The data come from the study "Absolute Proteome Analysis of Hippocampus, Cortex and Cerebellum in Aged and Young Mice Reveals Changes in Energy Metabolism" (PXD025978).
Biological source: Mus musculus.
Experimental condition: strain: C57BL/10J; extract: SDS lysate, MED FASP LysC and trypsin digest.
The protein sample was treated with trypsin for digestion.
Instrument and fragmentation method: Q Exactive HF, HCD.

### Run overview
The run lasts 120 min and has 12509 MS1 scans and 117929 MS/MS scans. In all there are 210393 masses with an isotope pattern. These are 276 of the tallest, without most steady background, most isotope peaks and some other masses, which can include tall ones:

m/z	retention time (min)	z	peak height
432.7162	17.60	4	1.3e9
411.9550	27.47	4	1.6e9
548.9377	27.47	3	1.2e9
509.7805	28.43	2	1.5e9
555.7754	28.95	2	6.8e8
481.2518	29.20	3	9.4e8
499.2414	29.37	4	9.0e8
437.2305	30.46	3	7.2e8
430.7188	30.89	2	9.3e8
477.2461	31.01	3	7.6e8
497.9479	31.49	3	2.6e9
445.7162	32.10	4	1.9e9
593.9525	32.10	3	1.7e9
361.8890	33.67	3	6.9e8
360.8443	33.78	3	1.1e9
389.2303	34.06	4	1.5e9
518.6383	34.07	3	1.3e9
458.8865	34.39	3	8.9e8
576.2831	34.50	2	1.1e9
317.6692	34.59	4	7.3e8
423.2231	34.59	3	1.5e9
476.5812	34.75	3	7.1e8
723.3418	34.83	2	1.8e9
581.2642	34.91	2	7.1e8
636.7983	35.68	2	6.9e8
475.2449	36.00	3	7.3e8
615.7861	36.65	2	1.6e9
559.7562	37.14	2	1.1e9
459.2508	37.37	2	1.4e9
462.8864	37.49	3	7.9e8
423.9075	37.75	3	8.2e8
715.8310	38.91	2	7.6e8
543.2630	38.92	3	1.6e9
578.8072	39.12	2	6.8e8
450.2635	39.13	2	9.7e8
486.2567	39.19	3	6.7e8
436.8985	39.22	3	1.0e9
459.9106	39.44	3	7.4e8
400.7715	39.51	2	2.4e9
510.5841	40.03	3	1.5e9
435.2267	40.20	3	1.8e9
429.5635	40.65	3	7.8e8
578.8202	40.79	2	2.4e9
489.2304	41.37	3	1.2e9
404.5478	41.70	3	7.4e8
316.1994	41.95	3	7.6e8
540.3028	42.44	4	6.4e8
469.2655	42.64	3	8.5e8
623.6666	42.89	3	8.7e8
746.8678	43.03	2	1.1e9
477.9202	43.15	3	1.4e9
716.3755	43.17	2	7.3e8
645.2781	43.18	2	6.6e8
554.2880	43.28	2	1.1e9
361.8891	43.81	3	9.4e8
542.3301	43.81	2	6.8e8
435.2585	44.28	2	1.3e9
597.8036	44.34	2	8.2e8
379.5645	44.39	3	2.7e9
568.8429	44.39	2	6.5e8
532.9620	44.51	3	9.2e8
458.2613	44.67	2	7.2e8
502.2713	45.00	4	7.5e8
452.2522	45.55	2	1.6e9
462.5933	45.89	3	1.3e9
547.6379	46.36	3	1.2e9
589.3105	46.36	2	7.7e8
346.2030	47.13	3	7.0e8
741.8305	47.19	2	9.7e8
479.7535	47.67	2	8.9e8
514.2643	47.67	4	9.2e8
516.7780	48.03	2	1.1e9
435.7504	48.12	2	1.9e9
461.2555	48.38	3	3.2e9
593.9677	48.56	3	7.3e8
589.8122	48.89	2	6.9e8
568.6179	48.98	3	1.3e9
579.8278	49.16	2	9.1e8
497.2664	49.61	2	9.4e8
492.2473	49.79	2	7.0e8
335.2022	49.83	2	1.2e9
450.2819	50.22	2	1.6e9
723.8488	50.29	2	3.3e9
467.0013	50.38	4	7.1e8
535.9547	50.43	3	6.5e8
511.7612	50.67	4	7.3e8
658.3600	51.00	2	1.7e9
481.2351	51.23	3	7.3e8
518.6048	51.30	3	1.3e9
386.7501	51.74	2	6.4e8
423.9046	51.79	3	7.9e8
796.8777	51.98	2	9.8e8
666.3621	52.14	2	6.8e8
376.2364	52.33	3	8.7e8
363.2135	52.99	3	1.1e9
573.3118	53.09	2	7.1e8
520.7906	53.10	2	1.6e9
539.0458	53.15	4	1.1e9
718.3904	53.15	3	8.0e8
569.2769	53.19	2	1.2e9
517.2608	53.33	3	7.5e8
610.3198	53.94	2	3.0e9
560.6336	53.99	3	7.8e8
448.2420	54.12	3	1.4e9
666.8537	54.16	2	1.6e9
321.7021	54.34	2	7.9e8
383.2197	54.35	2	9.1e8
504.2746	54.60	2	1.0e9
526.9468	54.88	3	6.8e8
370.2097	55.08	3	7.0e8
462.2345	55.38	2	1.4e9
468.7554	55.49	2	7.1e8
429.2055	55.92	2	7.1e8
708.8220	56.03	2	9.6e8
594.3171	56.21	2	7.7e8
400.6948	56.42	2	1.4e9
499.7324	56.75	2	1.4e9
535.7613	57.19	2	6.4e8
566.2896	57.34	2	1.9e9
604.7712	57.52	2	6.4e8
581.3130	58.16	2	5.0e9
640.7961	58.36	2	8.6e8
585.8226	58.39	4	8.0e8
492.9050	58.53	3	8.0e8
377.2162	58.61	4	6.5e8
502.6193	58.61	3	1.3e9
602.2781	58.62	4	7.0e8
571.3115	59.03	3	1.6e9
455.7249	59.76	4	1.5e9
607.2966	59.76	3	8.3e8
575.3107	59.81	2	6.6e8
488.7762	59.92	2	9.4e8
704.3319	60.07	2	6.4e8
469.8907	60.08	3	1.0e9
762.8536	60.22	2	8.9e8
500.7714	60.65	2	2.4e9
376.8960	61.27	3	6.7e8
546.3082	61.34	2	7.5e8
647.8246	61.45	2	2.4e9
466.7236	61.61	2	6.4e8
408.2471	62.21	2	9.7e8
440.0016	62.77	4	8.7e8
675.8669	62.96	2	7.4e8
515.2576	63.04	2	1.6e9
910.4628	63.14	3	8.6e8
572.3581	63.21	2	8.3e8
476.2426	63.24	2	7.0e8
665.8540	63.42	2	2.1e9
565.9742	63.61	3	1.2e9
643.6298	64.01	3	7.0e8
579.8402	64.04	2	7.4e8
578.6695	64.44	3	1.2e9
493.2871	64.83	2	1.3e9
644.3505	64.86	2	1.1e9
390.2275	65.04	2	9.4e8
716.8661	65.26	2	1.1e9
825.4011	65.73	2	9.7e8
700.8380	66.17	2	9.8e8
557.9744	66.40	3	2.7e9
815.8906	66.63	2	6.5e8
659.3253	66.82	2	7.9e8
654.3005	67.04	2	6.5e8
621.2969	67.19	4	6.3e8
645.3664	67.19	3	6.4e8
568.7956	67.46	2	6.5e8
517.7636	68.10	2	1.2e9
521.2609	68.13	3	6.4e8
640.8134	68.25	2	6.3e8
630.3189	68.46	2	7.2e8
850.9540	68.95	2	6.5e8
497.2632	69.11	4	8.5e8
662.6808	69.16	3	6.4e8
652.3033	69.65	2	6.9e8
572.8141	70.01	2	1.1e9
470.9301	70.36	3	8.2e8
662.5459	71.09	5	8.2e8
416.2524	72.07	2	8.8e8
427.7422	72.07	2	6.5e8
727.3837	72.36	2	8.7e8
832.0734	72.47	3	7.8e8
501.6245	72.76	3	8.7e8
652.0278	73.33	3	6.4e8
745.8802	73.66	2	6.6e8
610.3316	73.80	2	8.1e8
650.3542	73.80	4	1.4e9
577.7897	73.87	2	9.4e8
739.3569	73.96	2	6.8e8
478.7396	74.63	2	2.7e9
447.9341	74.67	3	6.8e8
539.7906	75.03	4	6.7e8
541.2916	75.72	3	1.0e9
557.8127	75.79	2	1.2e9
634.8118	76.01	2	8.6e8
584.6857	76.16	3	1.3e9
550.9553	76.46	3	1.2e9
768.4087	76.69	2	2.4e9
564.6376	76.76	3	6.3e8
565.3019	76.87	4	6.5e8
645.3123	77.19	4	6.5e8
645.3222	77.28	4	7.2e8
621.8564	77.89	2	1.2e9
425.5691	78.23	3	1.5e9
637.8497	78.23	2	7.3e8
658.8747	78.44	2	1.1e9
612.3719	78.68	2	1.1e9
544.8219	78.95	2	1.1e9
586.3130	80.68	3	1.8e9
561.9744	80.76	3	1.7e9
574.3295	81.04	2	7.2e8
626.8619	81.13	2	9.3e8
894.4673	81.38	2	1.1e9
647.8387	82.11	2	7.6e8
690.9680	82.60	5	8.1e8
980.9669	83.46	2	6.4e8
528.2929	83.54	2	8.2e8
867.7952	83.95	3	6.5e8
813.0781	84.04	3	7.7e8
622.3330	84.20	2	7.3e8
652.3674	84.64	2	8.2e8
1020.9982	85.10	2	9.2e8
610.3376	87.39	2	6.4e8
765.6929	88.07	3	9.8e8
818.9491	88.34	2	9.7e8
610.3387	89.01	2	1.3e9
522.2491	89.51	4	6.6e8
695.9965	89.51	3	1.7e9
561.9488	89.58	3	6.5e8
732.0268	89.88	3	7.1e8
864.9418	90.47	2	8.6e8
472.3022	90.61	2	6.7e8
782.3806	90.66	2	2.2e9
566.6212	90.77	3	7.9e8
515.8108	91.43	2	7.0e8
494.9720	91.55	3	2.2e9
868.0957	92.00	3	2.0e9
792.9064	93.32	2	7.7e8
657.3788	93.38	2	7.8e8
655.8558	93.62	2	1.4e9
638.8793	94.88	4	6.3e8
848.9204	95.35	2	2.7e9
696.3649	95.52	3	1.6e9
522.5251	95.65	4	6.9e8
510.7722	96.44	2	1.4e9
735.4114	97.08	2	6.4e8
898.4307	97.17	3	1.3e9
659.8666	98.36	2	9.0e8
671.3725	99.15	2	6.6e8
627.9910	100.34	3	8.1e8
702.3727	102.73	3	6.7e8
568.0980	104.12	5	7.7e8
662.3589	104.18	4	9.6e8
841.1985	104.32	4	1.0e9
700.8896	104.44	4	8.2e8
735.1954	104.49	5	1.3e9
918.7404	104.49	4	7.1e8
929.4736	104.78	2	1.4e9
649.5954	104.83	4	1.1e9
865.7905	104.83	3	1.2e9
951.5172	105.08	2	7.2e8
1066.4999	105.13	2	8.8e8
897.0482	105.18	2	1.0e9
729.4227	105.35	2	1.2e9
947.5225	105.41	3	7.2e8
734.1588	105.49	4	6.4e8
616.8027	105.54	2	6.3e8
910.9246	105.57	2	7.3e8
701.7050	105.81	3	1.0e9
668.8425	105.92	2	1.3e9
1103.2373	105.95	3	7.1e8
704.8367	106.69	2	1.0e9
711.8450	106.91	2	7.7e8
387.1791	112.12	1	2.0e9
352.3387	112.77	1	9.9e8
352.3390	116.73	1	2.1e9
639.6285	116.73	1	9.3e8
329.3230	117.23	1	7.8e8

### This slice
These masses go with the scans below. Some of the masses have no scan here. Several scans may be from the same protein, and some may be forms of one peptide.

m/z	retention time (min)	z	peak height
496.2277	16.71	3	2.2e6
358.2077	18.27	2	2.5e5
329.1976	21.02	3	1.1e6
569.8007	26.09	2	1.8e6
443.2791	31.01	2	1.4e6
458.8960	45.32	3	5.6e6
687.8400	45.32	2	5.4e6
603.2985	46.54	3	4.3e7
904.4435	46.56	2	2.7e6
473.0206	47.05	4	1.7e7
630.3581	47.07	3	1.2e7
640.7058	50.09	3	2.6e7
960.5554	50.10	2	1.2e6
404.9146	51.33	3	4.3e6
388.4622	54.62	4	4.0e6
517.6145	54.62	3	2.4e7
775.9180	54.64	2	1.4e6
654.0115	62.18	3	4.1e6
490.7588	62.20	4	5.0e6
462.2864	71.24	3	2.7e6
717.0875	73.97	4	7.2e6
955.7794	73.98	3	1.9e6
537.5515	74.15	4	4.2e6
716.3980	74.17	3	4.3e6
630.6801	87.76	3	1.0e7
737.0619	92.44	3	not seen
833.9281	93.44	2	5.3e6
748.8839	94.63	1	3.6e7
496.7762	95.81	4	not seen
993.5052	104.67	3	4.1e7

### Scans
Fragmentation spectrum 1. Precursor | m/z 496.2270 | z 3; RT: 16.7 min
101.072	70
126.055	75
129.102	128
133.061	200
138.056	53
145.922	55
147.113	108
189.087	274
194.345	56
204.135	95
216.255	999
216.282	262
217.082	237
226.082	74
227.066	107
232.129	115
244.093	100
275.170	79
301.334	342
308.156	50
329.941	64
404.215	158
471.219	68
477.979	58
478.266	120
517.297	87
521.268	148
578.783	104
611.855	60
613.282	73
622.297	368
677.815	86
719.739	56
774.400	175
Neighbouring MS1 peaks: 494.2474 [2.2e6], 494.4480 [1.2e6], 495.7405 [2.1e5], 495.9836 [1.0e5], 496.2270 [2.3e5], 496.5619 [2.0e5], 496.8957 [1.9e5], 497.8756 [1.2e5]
Top hit: DQSDQCLREHAGK, confident, 99%
Assignments: y11++ = 622.297; y9++ = 521.268; y1-H2O = 129.102; y1 = 147.113; b2-NH3 = 227.066; y10++ = 578.783; b2 = 244.093; y2 = 204.135; y12-NH3++ = 677.815; y3 = 275.170; b2-H2O = 226.082; immonium Q = 101.072

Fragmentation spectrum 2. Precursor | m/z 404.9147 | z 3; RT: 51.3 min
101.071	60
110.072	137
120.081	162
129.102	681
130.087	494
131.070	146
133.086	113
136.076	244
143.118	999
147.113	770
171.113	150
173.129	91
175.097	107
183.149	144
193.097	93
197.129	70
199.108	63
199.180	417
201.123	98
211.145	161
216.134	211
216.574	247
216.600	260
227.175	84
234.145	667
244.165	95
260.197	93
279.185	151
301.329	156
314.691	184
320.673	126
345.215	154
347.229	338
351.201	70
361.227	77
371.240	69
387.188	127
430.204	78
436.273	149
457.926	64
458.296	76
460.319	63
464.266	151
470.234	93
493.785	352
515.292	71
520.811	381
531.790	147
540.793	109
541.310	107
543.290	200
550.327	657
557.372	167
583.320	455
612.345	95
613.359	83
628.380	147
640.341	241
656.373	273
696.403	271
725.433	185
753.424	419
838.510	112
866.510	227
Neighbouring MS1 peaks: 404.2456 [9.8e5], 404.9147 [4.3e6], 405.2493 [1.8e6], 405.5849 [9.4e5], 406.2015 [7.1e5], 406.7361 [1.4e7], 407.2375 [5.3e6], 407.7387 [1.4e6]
Top hit: LLDRSAPILSK, confident, 99%
Assignments: y1 = 147.113; y1-H2O = 129.102; y2 = 234.145; y10++ = 550.327; y1-NH3 = 130.087; b7 = 753.424; a2 = 199.180; y9++ = 493.785; y3 = 347.229; b6 = 656.373; b8 = 866.510; y2-H2O = 216.134; a7 = 725.433; y5 = 557.372; y5++ = 279.185; y8++ = 436.273; a6 = 628.380; a8 = 838.510; b2 = 227.175; internal DRSA = 430.204; y4 = 460.319

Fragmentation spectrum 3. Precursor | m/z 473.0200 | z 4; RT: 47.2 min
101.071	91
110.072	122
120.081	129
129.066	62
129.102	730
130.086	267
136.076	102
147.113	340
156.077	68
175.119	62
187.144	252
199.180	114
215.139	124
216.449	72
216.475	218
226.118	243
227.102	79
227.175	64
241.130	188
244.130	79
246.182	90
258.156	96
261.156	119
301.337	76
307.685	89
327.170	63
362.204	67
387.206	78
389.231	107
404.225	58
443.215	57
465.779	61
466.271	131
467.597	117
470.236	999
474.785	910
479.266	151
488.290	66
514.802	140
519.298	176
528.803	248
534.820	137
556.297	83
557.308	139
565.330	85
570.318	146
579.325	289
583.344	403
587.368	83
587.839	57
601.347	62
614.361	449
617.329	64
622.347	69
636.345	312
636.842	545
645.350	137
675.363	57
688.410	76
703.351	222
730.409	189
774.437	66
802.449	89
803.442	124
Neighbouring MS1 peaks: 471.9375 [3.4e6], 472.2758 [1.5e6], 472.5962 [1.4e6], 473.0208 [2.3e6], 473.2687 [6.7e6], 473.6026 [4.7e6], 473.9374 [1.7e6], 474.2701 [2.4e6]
Top hit: IIEEAPAPGINPEVRRK, probable, 90%
Assignments: y1-H2O = 129.102; y10++ = 583.344; y1 = 147.113; y1-NH3 = 130.086; y9++ = 534.820; a2 = 199.180; y10+++ = 389.231; b5 = 556.297; b2 = 227.175

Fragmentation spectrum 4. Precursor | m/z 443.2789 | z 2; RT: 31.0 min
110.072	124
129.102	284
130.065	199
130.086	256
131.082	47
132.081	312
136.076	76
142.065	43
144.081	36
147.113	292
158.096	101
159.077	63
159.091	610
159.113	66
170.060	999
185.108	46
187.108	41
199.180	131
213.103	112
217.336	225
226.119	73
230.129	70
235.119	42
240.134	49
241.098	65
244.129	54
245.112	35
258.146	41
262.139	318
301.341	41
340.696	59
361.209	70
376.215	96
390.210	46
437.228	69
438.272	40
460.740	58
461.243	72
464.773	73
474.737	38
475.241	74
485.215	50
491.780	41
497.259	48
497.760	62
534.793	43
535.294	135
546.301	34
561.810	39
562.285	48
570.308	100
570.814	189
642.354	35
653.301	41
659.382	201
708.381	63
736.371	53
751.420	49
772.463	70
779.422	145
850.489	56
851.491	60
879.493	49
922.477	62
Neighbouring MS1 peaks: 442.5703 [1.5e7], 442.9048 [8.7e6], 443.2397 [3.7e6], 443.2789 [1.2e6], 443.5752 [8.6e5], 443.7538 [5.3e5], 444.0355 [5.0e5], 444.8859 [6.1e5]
Top hit: LLLDRGAK, probable, 85%
Assignments: y1 = 147.113; y1-H2O = 129.102; y1-NH3 = 130.086; y6 = 659.382; a2 = 199.180; y7 = 772.463; y3-NH3 = 258.146; y6-NH3 = 642.354; y5 = 546.301

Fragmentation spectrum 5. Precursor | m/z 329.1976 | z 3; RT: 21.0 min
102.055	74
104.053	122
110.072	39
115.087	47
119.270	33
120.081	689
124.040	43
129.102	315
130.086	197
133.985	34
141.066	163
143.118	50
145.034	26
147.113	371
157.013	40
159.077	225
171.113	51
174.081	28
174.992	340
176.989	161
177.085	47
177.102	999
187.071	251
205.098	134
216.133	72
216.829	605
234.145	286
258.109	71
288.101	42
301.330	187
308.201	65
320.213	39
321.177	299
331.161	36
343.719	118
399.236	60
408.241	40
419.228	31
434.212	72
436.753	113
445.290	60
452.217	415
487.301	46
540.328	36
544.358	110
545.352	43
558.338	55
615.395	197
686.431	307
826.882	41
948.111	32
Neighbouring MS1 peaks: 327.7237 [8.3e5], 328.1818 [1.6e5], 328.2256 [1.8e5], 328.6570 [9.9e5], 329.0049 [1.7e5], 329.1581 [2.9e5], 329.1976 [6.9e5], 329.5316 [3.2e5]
Top hit: LGEAAVRAAK, confident, 99%
Assignments: y1 = 147.113; y1-H2O = 129.102; y7 = 686.431; y1-NH3 = 130.086; y6 = 615.395; y7++ = 343.719; y9++ = 436.753; y5 = 544.358; immonium E = 102.055; internal GEA = 258.109; y6++ = 308.201; y4 = 445.290; y8-H2O++ = 399.236; b2 = 171.113; a2 = 143.118; y8++ = 408.241

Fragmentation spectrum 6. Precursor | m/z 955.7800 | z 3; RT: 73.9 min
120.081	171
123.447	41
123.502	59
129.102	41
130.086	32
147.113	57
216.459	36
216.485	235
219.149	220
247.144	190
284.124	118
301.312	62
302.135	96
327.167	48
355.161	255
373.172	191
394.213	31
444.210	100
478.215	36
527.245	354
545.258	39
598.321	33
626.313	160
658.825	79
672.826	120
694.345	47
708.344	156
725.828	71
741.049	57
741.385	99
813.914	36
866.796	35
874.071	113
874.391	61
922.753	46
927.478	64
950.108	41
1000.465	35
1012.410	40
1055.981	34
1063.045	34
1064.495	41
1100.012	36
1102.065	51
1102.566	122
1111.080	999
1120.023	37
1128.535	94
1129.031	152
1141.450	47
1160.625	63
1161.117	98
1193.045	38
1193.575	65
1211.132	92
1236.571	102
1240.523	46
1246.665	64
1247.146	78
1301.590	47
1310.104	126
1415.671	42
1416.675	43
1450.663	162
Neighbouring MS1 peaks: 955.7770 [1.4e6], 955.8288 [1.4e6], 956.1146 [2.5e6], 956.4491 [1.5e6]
Top hit: VFFSEGAQANRHAPLVEFEEEESDK, confident, 99%
Assignments: a2 = 219.149; b2 = 247.144; immonium F = 120.081; y12 = 1450.663; b13++ = 708.344; y20++ M+1 = 1129.031; y23++ = 1310.104; b12++ = 672.826; y22++ = 1236.571; y20++ = 1128.535; y12++ = 725.828; b17++ = 927.478; y1 = 147.113; y23-NH3++ = 1301.590; y9 = 1141.450; y24+++ = 922.753; y10 = 1240.523; b13 M+1 = 1416.675; b13 = 1415.671; y1-H2O = 129.102; p-NH3+++ = 950.108; y18++ = 1064.495; y8 = 1012.410; y21++ = 1193.045; y20-NH3++ = 1120.023; y19++ = 1100.012; y4 = 478.215; y17++ = 1000.465; y18-NH3++ = 1055.981; y1-NH3 = 130.086; b3 = 394.213

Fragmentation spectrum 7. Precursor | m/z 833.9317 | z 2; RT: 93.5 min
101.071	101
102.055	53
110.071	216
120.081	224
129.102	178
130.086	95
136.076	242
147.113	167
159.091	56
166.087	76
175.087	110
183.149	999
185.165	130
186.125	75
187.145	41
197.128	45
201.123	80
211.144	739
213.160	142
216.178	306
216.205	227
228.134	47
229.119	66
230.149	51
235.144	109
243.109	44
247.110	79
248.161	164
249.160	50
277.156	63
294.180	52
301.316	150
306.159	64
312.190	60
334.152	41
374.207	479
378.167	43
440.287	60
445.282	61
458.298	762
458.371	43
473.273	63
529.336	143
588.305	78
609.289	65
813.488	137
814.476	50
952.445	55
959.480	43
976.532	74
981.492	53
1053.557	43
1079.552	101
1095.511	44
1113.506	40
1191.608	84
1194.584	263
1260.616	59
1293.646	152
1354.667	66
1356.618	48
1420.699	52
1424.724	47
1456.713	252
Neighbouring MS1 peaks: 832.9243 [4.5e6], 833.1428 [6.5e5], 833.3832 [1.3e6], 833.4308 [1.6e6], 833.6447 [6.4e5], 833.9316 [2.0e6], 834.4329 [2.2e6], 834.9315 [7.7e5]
Top hit: PIYVDCYGNLAPLTK, confident, 99%
Assignments: a2 = 183.149; y4 = 458.298; b2 = 211.144; b3 = 374.207; y11 = 1194.584; y13 = 1456.713; immonium Y = 136.076; y1-H2O = 129.102; y1 = 147.113; y2 = 248.161; y12 = 1293.646; y5 = 529.336; y8 = 813.488; y10 = 1079.552; y1-NH3 = 130.086; b5 = 588.305; y9 = 976.532; b4 = 473.273; internal IY = 277.156; a4 = 445.282; internal PLT = 312.190; y4-H2O = 440.287; internal PLT-H2O = 294.180; y2-H2O = 230.149; internal IY-CO = 249.160; internal NL = 228.134; internal YVD = 378.167

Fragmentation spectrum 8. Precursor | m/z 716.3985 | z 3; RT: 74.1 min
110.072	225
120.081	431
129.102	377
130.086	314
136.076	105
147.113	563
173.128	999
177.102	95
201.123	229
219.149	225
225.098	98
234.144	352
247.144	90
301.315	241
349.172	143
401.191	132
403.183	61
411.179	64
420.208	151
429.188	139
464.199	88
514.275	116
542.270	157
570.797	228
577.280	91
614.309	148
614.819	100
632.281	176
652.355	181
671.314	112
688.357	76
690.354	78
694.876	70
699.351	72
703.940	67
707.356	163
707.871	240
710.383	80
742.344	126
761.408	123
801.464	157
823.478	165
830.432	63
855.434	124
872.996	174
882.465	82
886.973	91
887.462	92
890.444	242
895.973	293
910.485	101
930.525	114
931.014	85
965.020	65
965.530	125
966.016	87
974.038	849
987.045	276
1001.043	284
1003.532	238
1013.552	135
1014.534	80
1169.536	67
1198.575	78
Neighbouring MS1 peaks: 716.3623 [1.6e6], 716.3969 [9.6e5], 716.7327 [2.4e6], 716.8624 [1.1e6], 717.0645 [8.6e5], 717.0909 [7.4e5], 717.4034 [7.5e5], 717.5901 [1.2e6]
Top hit: SISDVASPIRSFRTVSSPIK, probable, 90%
Assignments: a2 = 173.128; y18++ = 974.038; y1 = 147.113; immonium F = 120.081; y1-H2O = 129.102; y1-NH3 = 130.086; b17++ = 895.973; b19++ = 1001.043; b2 = 201.123; y15++ = 823.478; y18-NH3++ = 965.530; y17++ = 930.525; b17-NH3++ = 887.462; b17-H2O++ = 886.973; b4 = 403.183

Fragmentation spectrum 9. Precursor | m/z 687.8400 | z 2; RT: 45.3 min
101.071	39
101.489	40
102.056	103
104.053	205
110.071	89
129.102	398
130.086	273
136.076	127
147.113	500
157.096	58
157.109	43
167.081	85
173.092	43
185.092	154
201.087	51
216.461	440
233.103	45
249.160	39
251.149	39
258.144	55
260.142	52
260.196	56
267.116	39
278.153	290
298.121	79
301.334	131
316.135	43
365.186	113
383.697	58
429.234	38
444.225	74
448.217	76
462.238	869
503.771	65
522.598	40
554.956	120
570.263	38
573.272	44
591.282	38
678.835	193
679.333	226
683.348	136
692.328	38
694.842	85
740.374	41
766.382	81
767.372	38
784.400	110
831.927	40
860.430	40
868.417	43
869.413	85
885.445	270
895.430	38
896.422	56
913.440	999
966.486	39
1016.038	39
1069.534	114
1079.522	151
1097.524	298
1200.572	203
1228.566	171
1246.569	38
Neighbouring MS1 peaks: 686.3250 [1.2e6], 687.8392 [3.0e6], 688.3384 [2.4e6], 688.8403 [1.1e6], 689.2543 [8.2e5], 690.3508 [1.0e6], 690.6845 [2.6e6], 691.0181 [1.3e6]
Top hit: RYSYLTEPSMK, confident, 99%
Assignments: b7 = 913.440; y4 = 462.238; y1 = 147.113; y1-H2O = 129.102; b9 = 1097.524; y2 = 278.153; y1-NH3 = 130.086; a7 = 885.445; p-NH3++ = 679.333; immonium M = 104.053; a10 = 1200.572; p-H2O++ = 678.835; b10 = 1228.566; internal PS = 185.092; b9-H2O = 1079.522; b5 = 683.348; immonium Y = 136.076; a9 = 1069.534; y3 = 365.186; b6 = 784.400; immonium E = 102.056; internal PS-H2O = 167.081; b6-H2O = 766.382; internal PSM-H2O = 298.121; b7-H2O++ = 448.217; y4-H2O = 444.225; internal PS-CO = 157.096; b6-H2O++ = 383.697; b7-NH3 = 896.422; y2-H2O = 260.142; y5-H2O = 573.272; internal PSM = 316.135; b4 = 570.263; y5 = 591.282; y6 = 692.328; b7-H2O = 895.430; b6-NH3 = 767.372

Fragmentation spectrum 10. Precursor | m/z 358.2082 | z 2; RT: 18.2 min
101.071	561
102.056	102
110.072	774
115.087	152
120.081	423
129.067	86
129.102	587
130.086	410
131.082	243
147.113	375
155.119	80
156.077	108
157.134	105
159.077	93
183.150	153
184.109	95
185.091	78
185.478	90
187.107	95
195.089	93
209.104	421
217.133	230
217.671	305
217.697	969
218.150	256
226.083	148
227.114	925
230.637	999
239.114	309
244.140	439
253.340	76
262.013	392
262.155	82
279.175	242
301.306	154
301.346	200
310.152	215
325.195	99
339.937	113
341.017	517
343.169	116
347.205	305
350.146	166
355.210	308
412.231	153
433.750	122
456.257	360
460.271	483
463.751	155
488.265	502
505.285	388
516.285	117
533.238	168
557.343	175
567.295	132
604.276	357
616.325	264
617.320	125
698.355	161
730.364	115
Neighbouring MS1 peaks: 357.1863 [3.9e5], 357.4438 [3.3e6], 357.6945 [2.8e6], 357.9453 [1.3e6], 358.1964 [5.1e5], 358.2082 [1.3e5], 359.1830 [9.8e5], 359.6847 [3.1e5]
Top hit: KASPNAK, possible, 40%
Assignments: y1-H2O = 129.102; y1-NH3 = 130.086; y1 = 147.113; y2 = 218.150; y5 = 516.285

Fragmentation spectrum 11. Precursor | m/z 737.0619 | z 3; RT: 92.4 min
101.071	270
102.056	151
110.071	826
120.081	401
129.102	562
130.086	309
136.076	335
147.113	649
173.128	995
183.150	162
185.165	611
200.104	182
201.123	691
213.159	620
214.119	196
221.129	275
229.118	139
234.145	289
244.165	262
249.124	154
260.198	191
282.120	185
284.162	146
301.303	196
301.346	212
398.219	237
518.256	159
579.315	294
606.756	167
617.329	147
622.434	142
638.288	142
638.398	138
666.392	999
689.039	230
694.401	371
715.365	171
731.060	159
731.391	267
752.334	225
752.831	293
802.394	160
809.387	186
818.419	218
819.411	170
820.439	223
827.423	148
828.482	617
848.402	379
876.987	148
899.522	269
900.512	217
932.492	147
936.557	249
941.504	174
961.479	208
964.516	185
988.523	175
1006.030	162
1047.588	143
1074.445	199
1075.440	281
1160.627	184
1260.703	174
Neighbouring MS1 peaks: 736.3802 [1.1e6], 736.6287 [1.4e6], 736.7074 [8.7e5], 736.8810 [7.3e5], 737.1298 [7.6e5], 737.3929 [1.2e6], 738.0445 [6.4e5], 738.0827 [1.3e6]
Top hit: SGHEQVVEMLLDRSAPILSK, possible, 60%
Assignments: immonium H = 110.071; y1 = 147.113; y1-H2O = 129.102; b8-H2O = 848.402; y1-NH3 = 130.086; y2 = 234.145; immonium Q = 101.071; p-NH3+++ = 731.391; y18+++ = 689.039; b3 = 282.120; b18++ = 988.523; p-H2O+++ = 731.060; immonium E = 102.056; b6 = 638.288

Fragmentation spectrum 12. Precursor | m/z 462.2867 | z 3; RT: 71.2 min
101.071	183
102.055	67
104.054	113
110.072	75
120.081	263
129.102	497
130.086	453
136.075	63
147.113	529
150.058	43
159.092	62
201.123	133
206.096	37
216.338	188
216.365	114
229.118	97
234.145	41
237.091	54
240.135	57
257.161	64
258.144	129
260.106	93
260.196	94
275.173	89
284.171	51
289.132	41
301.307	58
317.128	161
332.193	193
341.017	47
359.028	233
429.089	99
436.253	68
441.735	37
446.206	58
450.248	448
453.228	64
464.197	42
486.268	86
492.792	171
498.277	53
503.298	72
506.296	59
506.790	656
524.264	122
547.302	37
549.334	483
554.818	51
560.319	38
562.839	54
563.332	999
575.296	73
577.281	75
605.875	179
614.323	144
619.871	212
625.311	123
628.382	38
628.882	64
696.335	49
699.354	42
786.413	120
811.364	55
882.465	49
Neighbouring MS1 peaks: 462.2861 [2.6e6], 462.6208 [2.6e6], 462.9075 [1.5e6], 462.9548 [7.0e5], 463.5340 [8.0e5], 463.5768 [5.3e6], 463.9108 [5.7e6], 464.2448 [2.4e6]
Top hit: NRIRVMELLLK, probable, 90%
Assignments: b9++ = 563.332; b8++ = 506.790; y1 = 147.113; y1-H2O = 129.102; y1-NH3 = 130.086; b7++ = 450.248; b10++ = 619.871; immonium M = 104.054; y2 = 260.196; immonium E = 102.055; b8-NH3++ = 498.277; b9-NH3++ = 554.818; b7-NH3 = 882.465; b7-NH3++ = 441.735
Probably mixed in: RISEQFTAMFR, charge 3, m/z 462.57; its peaks: y3 = 453.228; b4 = 486.268; y4 = 524.264; b5 = 614.323; y5 = 625.311

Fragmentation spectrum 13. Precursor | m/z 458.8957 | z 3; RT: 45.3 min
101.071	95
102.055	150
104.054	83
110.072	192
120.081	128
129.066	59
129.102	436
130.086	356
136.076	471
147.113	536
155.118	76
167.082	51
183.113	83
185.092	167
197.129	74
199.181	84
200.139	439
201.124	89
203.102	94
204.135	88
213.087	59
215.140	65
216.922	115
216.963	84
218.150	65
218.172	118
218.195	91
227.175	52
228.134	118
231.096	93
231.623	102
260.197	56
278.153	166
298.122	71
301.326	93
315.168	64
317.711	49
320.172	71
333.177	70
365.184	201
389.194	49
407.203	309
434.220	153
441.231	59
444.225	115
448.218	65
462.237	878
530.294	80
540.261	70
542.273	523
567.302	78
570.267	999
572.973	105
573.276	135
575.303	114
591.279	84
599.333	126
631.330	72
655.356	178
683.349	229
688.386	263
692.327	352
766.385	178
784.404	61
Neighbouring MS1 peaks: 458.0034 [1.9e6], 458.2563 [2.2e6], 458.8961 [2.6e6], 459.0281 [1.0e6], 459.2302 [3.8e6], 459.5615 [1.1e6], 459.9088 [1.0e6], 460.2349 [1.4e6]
Same neutral mass as scan 9, at another charge and at about the same time. Recurring here: that scan's b5, b6, y1, y2, y3, y4, y5 and y6.
Top hit: RYSYLTEPSMK, confident, 99%
Assignments: b4 = 570.267; y4 = 462.237; y1 = 147.113; a4 = 542.273; immonium Y = 136.076; y1-H2O = 129.102; y1-NH3 = 130.086; y6 = 692.327; b3 = 407.203; b5 = 683.349; y3 = 365.184; b6-H2O = 766.385; a5 = 655.356; internal PS = 185.092; y2 = 278.153; immonium E = 102.055; y4-H2O = 444.225; y4++ = 231.623; internal TE-CO = 203.102; internal TE = 231.096; y5 = 591.279; immonium M = 104.054; internal LT-H2O = 197.129; b2 = 320.172; b5-H2O++ = 333.177; b9-H2O++ = 540.261; internal LT = 215.140; b7-H2O++ = 448.218; b6 = 784.404; internal TE-H2O = 213.087; internal LTEP = 441.231; internal PS-H2O = 167.082; b3-H2O = 389.194

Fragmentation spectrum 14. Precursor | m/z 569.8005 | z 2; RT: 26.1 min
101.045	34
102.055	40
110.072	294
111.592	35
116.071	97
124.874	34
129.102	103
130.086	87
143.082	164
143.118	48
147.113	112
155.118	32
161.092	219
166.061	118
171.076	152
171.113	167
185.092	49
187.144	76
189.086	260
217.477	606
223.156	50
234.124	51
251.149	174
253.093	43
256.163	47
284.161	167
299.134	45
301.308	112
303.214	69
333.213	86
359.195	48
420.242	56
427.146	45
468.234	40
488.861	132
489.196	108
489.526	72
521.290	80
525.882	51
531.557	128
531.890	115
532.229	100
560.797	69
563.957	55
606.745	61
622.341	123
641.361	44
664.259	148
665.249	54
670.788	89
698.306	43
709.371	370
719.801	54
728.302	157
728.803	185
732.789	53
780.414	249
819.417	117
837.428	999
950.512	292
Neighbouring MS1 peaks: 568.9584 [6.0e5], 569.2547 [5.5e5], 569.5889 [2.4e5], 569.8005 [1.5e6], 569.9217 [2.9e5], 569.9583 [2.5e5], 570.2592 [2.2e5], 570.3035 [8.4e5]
Top hit: STLGASTTSSVK, confident, 99%
Assignments: y9 = 837.428; y7 = 709.371; y10 = 950.512; b2 = 189.086; y8 = 780.414; a2 = 161.092; internal LG = 171.113; b3-H2O = 284.161; b2-H2O = 171.076; y6 = 622.341; y9-H2O = 819.417; y1 = 147.113; y1-H2O = 129.102; y1-NH3 = 130.086; y3 = 333.213; y5 = 521.290; p-H2O++ = 560.797; y4 = 420.242; b4 = 359.195; internal LG-CO = 143.118

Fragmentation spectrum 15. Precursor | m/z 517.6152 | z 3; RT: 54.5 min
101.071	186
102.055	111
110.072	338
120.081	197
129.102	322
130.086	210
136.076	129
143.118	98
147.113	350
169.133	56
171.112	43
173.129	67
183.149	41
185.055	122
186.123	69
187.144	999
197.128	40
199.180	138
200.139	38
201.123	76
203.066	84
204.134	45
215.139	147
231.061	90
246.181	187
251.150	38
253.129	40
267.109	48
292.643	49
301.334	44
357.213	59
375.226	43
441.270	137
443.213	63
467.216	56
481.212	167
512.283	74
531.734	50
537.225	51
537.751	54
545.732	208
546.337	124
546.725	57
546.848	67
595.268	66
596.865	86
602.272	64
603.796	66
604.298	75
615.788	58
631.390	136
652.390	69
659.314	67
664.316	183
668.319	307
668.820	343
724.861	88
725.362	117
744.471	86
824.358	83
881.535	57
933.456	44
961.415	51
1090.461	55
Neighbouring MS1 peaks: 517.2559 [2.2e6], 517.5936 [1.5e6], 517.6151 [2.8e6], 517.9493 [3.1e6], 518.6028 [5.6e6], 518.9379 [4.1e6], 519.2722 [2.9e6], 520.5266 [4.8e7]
Top hit: DDQTPLHISARLGK, confident, 99%
Assignments: y1 = 147.113; immonium H = 110.072; y1-H2O = 129.102; y1-NH3 = 130.086; immonium Q = 101.071; y8++ = 441.270; y6 = 631.390; y10++ = 546.337; b2 = 231.061; y11++ = 596.865; y7 = 744.471; a2 = 203.066; y2-H2O = 186.123; y8 = 881.535; y2 = 204.134

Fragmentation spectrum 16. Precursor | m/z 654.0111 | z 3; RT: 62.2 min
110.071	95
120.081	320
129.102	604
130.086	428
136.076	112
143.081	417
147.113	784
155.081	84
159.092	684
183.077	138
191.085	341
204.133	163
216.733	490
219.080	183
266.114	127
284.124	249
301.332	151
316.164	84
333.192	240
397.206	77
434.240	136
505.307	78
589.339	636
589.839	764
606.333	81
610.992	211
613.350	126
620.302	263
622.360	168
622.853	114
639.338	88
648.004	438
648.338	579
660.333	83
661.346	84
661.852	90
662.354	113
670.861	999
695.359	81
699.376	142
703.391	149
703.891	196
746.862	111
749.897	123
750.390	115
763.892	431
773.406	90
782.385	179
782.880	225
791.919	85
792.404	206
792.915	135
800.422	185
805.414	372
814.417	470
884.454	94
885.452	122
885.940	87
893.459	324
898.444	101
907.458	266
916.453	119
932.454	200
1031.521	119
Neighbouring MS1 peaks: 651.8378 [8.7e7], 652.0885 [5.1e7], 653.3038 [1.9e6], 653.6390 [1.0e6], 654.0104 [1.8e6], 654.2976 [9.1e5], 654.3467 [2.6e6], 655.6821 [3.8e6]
Top hit: ERELIVLRSEN[+0.9840]GETWK, confident, 98%
Assignments: b11++ = 670.861; y1 = 147.113; immonium W = 159.092; y1-H2O = 129.102; p-NH3+++ = 648.338; b14++ = 814.417; p-H2O+++ = 648.004; b13++ = 763.892; y1-NH3 = 130.086; b14-H2O++ = 805.414; b15++ = 907.458; y5 = 620.302; y2 = 333.192; y15+++ = 610.992; b12++ = 699.376; y3 = 434.240; b10++ = 613.350; b11-NH3++ = 662.354; b15-H2O++ = 898.444; b11-H2O++ = 661.852; y2-NH3 = 316.164; y11++ = 660.333; b8++ = 505.307

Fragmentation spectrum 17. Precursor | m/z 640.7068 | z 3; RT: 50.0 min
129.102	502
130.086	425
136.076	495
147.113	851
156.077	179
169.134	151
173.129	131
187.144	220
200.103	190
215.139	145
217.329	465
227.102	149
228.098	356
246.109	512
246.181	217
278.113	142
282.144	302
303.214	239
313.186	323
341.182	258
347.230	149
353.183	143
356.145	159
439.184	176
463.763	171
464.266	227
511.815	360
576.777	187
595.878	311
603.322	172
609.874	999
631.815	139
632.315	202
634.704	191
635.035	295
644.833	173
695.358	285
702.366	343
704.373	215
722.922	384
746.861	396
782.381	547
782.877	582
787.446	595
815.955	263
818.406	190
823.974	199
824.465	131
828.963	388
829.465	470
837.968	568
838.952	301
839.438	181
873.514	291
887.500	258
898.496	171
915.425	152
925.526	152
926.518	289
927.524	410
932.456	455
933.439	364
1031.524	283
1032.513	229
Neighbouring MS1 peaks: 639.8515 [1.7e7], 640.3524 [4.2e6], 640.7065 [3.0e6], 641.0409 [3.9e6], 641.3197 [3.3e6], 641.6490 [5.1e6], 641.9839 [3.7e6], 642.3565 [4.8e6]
Top hit: RIRVGLQAQPVPEETVK, probable, 90%
Assignments: b11++ = 609.874; y1 = 147.113; b14++ = 787.446; b15++ = 837.968; y1-H2O = 129.102; b15-H2O++ M+1 = 829.465; y1-NH3 = 130.086; b15-H2O++ = 828.963; b13++ = 722.922; b9++ = 511.815; y6 = 702.366; internal LQA = 313.186; p-NH3+++ = 635.035; b16++ = 887.500; y2 = 246.181; p-H2O+++ = 634.704; y8 = 898.496; internal PEE = 356.145; y3 = 347.230

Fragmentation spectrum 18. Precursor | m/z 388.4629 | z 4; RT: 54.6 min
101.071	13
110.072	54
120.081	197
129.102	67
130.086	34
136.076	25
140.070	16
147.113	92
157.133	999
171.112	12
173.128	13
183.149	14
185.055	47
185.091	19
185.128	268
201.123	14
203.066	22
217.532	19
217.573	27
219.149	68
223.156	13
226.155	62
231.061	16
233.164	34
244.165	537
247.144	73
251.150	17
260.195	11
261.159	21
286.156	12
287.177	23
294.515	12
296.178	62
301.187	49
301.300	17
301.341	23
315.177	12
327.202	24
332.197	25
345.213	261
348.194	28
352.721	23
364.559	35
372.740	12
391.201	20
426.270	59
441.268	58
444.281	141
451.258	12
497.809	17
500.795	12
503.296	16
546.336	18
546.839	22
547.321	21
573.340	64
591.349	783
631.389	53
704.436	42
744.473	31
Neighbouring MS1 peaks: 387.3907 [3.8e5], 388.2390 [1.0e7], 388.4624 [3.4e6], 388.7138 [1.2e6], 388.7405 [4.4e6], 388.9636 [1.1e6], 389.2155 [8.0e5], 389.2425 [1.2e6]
Same neutral mass as scan 15, at another charge and at about the same time. Recurring here: that scan's b2, y1, y6, y7, y8++ and y10++.
Top hit: DDQTPLHISARLGK, probable, 90%
Assignments: y1 = 147.113; y1-H2O = 129.102; y8++ = 441.268; immonium H = 110.072; y6 = 631.389; y10+++ = 364.559; y1-NH3 = 130.086; y7 = 744.473; a2 = 203.066; y10++ M+1 = 546.839; y10++ = 546.336; y9++ = 497.809; b2 = 231.061; immonium Q = 101.071; y8+++ = 294.515; y7++ = 372.740

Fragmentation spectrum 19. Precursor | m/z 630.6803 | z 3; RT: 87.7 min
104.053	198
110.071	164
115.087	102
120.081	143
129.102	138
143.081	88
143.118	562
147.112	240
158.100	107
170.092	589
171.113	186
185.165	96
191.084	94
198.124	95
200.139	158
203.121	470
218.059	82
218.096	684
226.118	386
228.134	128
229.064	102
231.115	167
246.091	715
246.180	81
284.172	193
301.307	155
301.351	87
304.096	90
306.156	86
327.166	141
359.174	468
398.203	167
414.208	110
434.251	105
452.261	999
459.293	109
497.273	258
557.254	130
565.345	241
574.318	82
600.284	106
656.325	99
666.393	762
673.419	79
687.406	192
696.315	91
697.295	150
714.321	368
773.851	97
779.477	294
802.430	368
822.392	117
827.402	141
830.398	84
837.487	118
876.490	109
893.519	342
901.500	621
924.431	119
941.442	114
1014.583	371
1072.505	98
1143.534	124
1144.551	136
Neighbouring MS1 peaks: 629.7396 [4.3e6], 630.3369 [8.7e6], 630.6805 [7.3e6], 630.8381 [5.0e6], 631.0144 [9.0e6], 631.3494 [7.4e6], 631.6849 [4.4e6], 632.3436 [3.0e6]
Top hit: GLPQTAVCNLNITLPAHK, confident, 99%
Assignments: y4 = 452.261; y6 = 666.393; a2 = 143.118; y8 = 893.519; y7 = 779.477; b5 = 497.273; y5 = 565.345; y1 = 147.112; y2 = 284.172; b2 = 171.113; internal PQTA = 398.203; immonium H = 110.071; internal PQT = 327.166; y1-H2O = 129.102; y8-NH3 = 876.490; internal PQTAVC = 600.284; y4-H2O = 434.251; internal PAH = 306.156

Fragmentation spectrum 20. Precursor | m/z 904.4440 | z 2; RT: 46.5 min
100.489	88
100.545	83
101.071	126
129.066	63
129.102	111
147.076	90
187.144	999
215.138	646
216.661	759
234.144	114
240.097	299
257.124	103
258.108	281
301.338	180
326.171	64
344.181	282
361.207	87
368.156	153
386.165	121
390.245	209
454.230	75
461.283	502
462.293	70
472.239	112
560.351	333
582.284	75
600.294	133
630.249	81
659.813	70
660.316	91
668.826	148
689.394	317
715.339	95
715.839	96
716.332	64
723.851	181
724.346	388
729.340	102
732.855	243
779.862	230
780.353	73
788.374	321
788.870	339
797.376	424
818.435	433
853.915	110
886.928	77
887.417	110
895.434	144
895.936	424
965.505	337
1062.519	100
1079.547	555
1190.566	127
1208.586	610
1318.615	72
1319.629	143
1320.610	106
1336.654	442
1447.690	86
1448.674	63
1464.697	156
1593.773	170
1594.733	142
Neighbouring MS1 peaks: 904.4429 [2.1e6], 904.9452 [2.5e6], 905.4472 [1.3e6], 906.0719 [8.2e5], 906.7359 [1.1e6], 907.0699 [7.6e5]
Top hit: TLEQQENFEEVARSK, confident, 99%
Assignments: a2 = 187.144; b2 = 215.138; y10 = 1208.586; y9 = 1079.547; y4 = 461.283; y11 = 1336.654; y7 = 818.435; p-NH3++ = 895.936; y13++ = 797.376; y12-NH3++ = 724.346; y13-NH3++ = 788.870; y8 = 965.505; y5 = 560.351; y13-H2O++ = 788.374; y6 = 689.394; internal EQ-H2O = 240.097; b3 = 344.181; internal EQ = 258.108; y12++ = 732.855; y3 = 390.245; y12-H2O++ = 723.851; y12 = 1464.697; internal EQQ-H2O = 368.156; y11++ = 668.826; p-H2O++ = 895.434; y11-NH3 = 1319.629; b5 = 600.294; y10-H2O = 1190.566; immonium Q = 101.071; internal EQQ = 386.165; y2 = 234.144; b4 = 472.239; y1-H2O = 129.102; y14++ = 853.915; internal QQ = 257.124; b6 = 729.340; y9-NH3 = 1062.519; y11-NH3++ = 660.316; y12-NH3 = 1447.690; b5-H2O = 582.284; b4-H2O = 454.230; b3-H2O = 326.171

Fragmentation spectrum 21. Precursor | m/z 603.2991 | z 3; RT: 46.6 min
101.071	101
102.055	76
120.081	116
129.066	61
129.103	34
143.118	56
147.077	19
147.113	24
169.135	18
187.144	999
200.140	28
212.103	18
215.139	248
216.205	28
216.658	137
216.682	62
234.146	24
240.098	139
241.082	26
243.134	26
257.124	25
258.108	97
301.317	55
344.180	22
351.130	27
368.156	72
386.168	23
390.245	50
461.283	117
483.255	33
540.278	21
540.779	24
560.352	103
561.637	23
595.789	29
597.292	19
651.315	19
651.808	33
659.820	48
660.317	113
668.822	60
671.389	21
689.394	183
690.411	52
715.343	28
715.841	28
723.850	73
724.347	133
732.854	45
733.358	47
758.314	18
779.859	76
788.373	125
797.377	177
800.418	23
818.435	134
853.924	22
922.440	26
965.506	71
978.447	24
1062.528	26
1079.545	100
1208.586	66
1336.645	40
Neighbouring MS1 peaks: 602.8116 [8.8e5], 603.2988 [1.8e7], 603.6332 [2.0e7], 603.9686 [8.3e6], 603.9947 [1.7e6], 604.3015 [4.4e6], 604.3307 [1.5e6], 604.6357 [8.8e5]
Same neutral mass as scan 20, in a different charge state and at about the same time. Recurring here: that scan's y8, y9, y10, y11, y11++, y12++, y13++ and y14++.
Top hit: TLEQQENFEEVARSK, confident, 99%
Assignments: a2 = 187.144; b2 = 215.139; y6 = 689.394; y13++ = 797.377; internal EQ-H2O = 240.098; y7 = 818.435; y12-NH3++ = 724.347; y13-H2O++ = 788.373; y4 = 461.283; immonium F = 120.081; y11-NH3++ = 660.317; y5 = 560.352; immonium Q = 101.071; y9 = 1079.545; internal EQ = 258.108; immonium E = 102.055; y12-H2O++ = 723.850; internal EQQ-H2O = 368.156; y8 = 965.506; y10 = 1208.586; y11++ = 668.822; y3 = 390.245; y11-H2O++ = 659.820; y12++ M+1 = 733.358; y12++ = 732.854; y11 = 1336.645; y1-H2O = 129.103; y8++ = 483.255; y10-H2O++ = 595.789; internal LE = 243.134; y9-NH3 = 1062.528; internal QQ = 257.124; y9++ M+1 = 540.779; y2 = 234.146; y1 = 147.113; internal EQQ = 386.168; y7-H2O = 800.418; y14++ = 853.924; b3 = 344.180; y9++ = 540.278; y6-H2O = 671.389; p-H2O+++ = 597.292

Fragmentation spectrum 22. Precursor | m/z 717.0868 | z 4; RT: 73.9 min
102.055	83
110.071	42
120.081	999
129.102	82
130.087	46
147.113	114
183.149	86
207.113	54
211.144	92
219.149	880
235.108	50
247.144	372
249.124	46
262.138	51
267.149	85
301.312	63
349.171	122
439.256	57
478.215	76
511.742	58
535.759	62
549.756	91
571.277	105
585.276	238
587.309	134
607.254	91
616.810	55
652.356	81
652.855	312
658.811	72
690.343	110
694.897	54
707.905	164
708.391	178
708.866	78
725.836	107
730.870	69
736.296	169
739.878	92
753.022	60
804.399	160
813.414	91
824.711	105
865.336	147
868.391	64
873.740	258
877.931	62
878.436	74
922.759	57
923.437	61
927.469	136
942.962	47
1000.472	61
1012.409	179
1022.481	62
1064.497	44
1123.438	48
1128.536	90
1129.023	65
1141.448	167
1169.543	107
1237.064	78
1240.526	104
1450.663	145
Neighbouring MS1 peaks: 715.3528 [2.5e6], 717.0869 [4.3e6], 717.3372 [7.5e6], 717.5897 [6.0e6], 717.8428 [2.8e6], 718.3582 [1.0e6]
Same neutral mass as scan 6, in a different charge state and at about the same time. Recurring here: that scan's y9, y10, y12, y12++, y17++, y18++, y20++ and y24+++.
Top hit: VFFSEGAQANRHAPLVEFEEEESDK, confident, 99%
Assignments: immonium F = 120.081; a2 = 219.149; b2 = 247.144; y23+++ = 873.740; y8 = 1012.409; y6 = 736.296; y9 = 1141.448; b15-H2O++ = 804.399; y7 = 865.336; y12 = 1450.663; b17++ = 927.469; y3 = 349.171; y1 = 147.113; y12++ = 725.836; y22+++ = 824.711; y10 = 1240.526; internal PL = 211.144; b15++ = 813.414; y5 = 607.254; y20++ = 1128.536; internal PL-CO = 183.149; immonium E = 102.055; y1-H2O = 129.102; y4 = 478.215; y17++ = 1000.472; internal PLVE = 439.256; y24+++ = 922.759; internal FS-CO = 207.113; y2 = 262.138; internal FS = 235.108; y9-H2O = 1123.438; y1-NH3 = 130.087; y18++ = 1064.497; immonium H = 110.071

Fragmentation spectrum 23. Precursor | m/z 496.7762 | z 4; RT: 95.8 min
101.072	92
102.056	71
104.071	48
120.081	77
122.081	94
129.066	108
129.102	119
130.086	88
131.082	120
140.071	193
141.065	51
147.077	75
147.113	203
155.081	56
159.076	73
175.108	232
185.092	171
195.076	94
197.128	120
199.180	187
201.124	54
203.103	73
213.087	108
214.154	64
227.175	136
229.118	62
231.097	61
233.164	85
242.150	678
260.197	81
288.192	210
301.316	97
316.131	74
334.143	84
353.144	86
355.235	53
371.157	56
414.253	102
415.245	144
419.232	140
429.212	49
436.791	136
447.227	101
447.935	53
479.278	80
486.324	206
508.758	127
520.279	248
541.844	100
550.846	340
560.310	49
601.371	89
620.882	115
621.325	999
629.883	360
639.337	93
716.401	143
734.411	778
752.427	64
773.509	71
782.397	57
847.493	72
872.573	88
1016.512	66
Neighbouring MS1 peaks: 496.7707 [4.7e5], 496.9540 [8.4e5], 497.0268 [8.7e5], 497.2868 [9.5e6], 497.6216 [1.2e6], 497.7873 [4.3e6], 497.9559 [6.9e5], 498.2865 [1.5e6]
Top hit: FLGPVIVEIPHFGSMRGK, possible, 60%
Assignments: y1 = 147.113; y9++ = 508.758; y1-H2O = 129.102; y1-NH3 = 130.086; a2 = 233.164; immonium F = 120.081; immonium E = 102.056; y9 = 1016.512; y7 = 782.397

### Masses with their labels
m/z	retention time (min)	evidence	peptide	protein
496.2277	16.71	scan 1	DQSDQCLREHAGK	Mccc1
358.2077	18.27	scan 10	KASPNAK (only a guess)	Ank3, if the peptide is right
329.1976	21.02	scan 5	LGEAAVRAAK	Mccc1
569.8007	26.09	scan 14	STLGASTTSSVK	Ank3
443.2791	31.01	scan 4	LLLDRGAK	Ank3
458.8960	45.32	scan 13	RYSYLTEPSMK	Ank3
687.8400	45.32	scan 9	RYSYLTEPSMK	Ank3
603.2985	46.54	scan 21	TLEQQENFEEVARSK	Ank3
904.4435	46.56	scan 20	TLEQQENFEEVARSK	Ank3
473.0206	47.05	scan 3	IIEEAPAPGINPEVRRK	Mccc1
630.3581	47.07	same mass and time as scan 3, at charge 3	IIEEAPAPGINPEVRRK	Mccc1
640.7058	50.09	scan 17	RIRVGLQAQPVPEETVK	Ank3
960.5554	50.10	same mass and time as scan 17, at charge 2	RIRVGLQAQPVPEETVK	Ank3
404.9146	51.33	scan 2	LLDRSAPILSK	Ank3
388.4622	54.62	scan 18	DDQTPLHISARLGK	Ank3
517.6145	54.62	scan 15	DDQTPLHISARLGK	Ank3
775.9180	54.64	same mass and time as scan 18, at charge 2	DDQTPLHISARLGK	Ank3
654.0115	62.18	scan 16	ERELIVLRSEN[+0.9840]GETWK	Ank3
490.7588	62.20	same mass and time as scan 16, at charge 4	ERELIVLRSEN[+0.9840]GETWK	Ank3
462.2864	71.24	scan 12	NRIRVMELLLK	Ank3
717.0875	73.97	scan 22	VFFSEGAQANRHAPLVEFEEEESDK	Mccc1
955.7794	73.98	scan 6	VFFSEGAQANRHAPLVEFEEEESDK	Mccc1
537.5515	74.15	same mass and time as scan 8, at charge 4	SISDVASPIRSFRTVSSPIK	Ank3
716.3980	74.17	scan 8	SISDVASPIRSFRTVSSPIK	Ank3
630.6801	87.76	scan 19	GLPQTAVCNLNITLPAHK	Ank3
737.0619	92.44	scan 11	SGHEQVVEMLLDRSAPILSK (uncertain)	Ank3, if the peptide is right
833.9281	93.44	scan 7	PIYVDCYGNLAPLTK	Ank3
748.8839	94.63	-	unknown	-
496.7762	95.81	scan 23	FLGPVIVEIPHFGSMRGK (uncertain)	Ank3, if the peptide is right
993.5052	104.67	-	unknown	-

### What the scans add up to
- Scans 1, 3, 5, 6 and 22: 4 peptides of Methylcrotonoyl-CoA carboxylase subunit alpha, mitochondrial (Mccc1, Q99MR8). These scans cover residues 181-193, 281-307 and 693-717 of its 717 residues.
- Scans 2, 4, 7, 8, 9, 12, 13, 14, 15, 16, 17, 18, 19, 20 and 21: 12 peptides of 480-kDa ankyrinG (Ank3, W6PPR4). These scans cover residues 286-293, 320-330, 411-421, 498-511, 1074-1089, 1174-1190, 1341-1355, 1364-1378, 1423-1440, 1467-1477 and 1550-1581 of its 4332 residues. Scans 10, 11 and 23 may belong here too.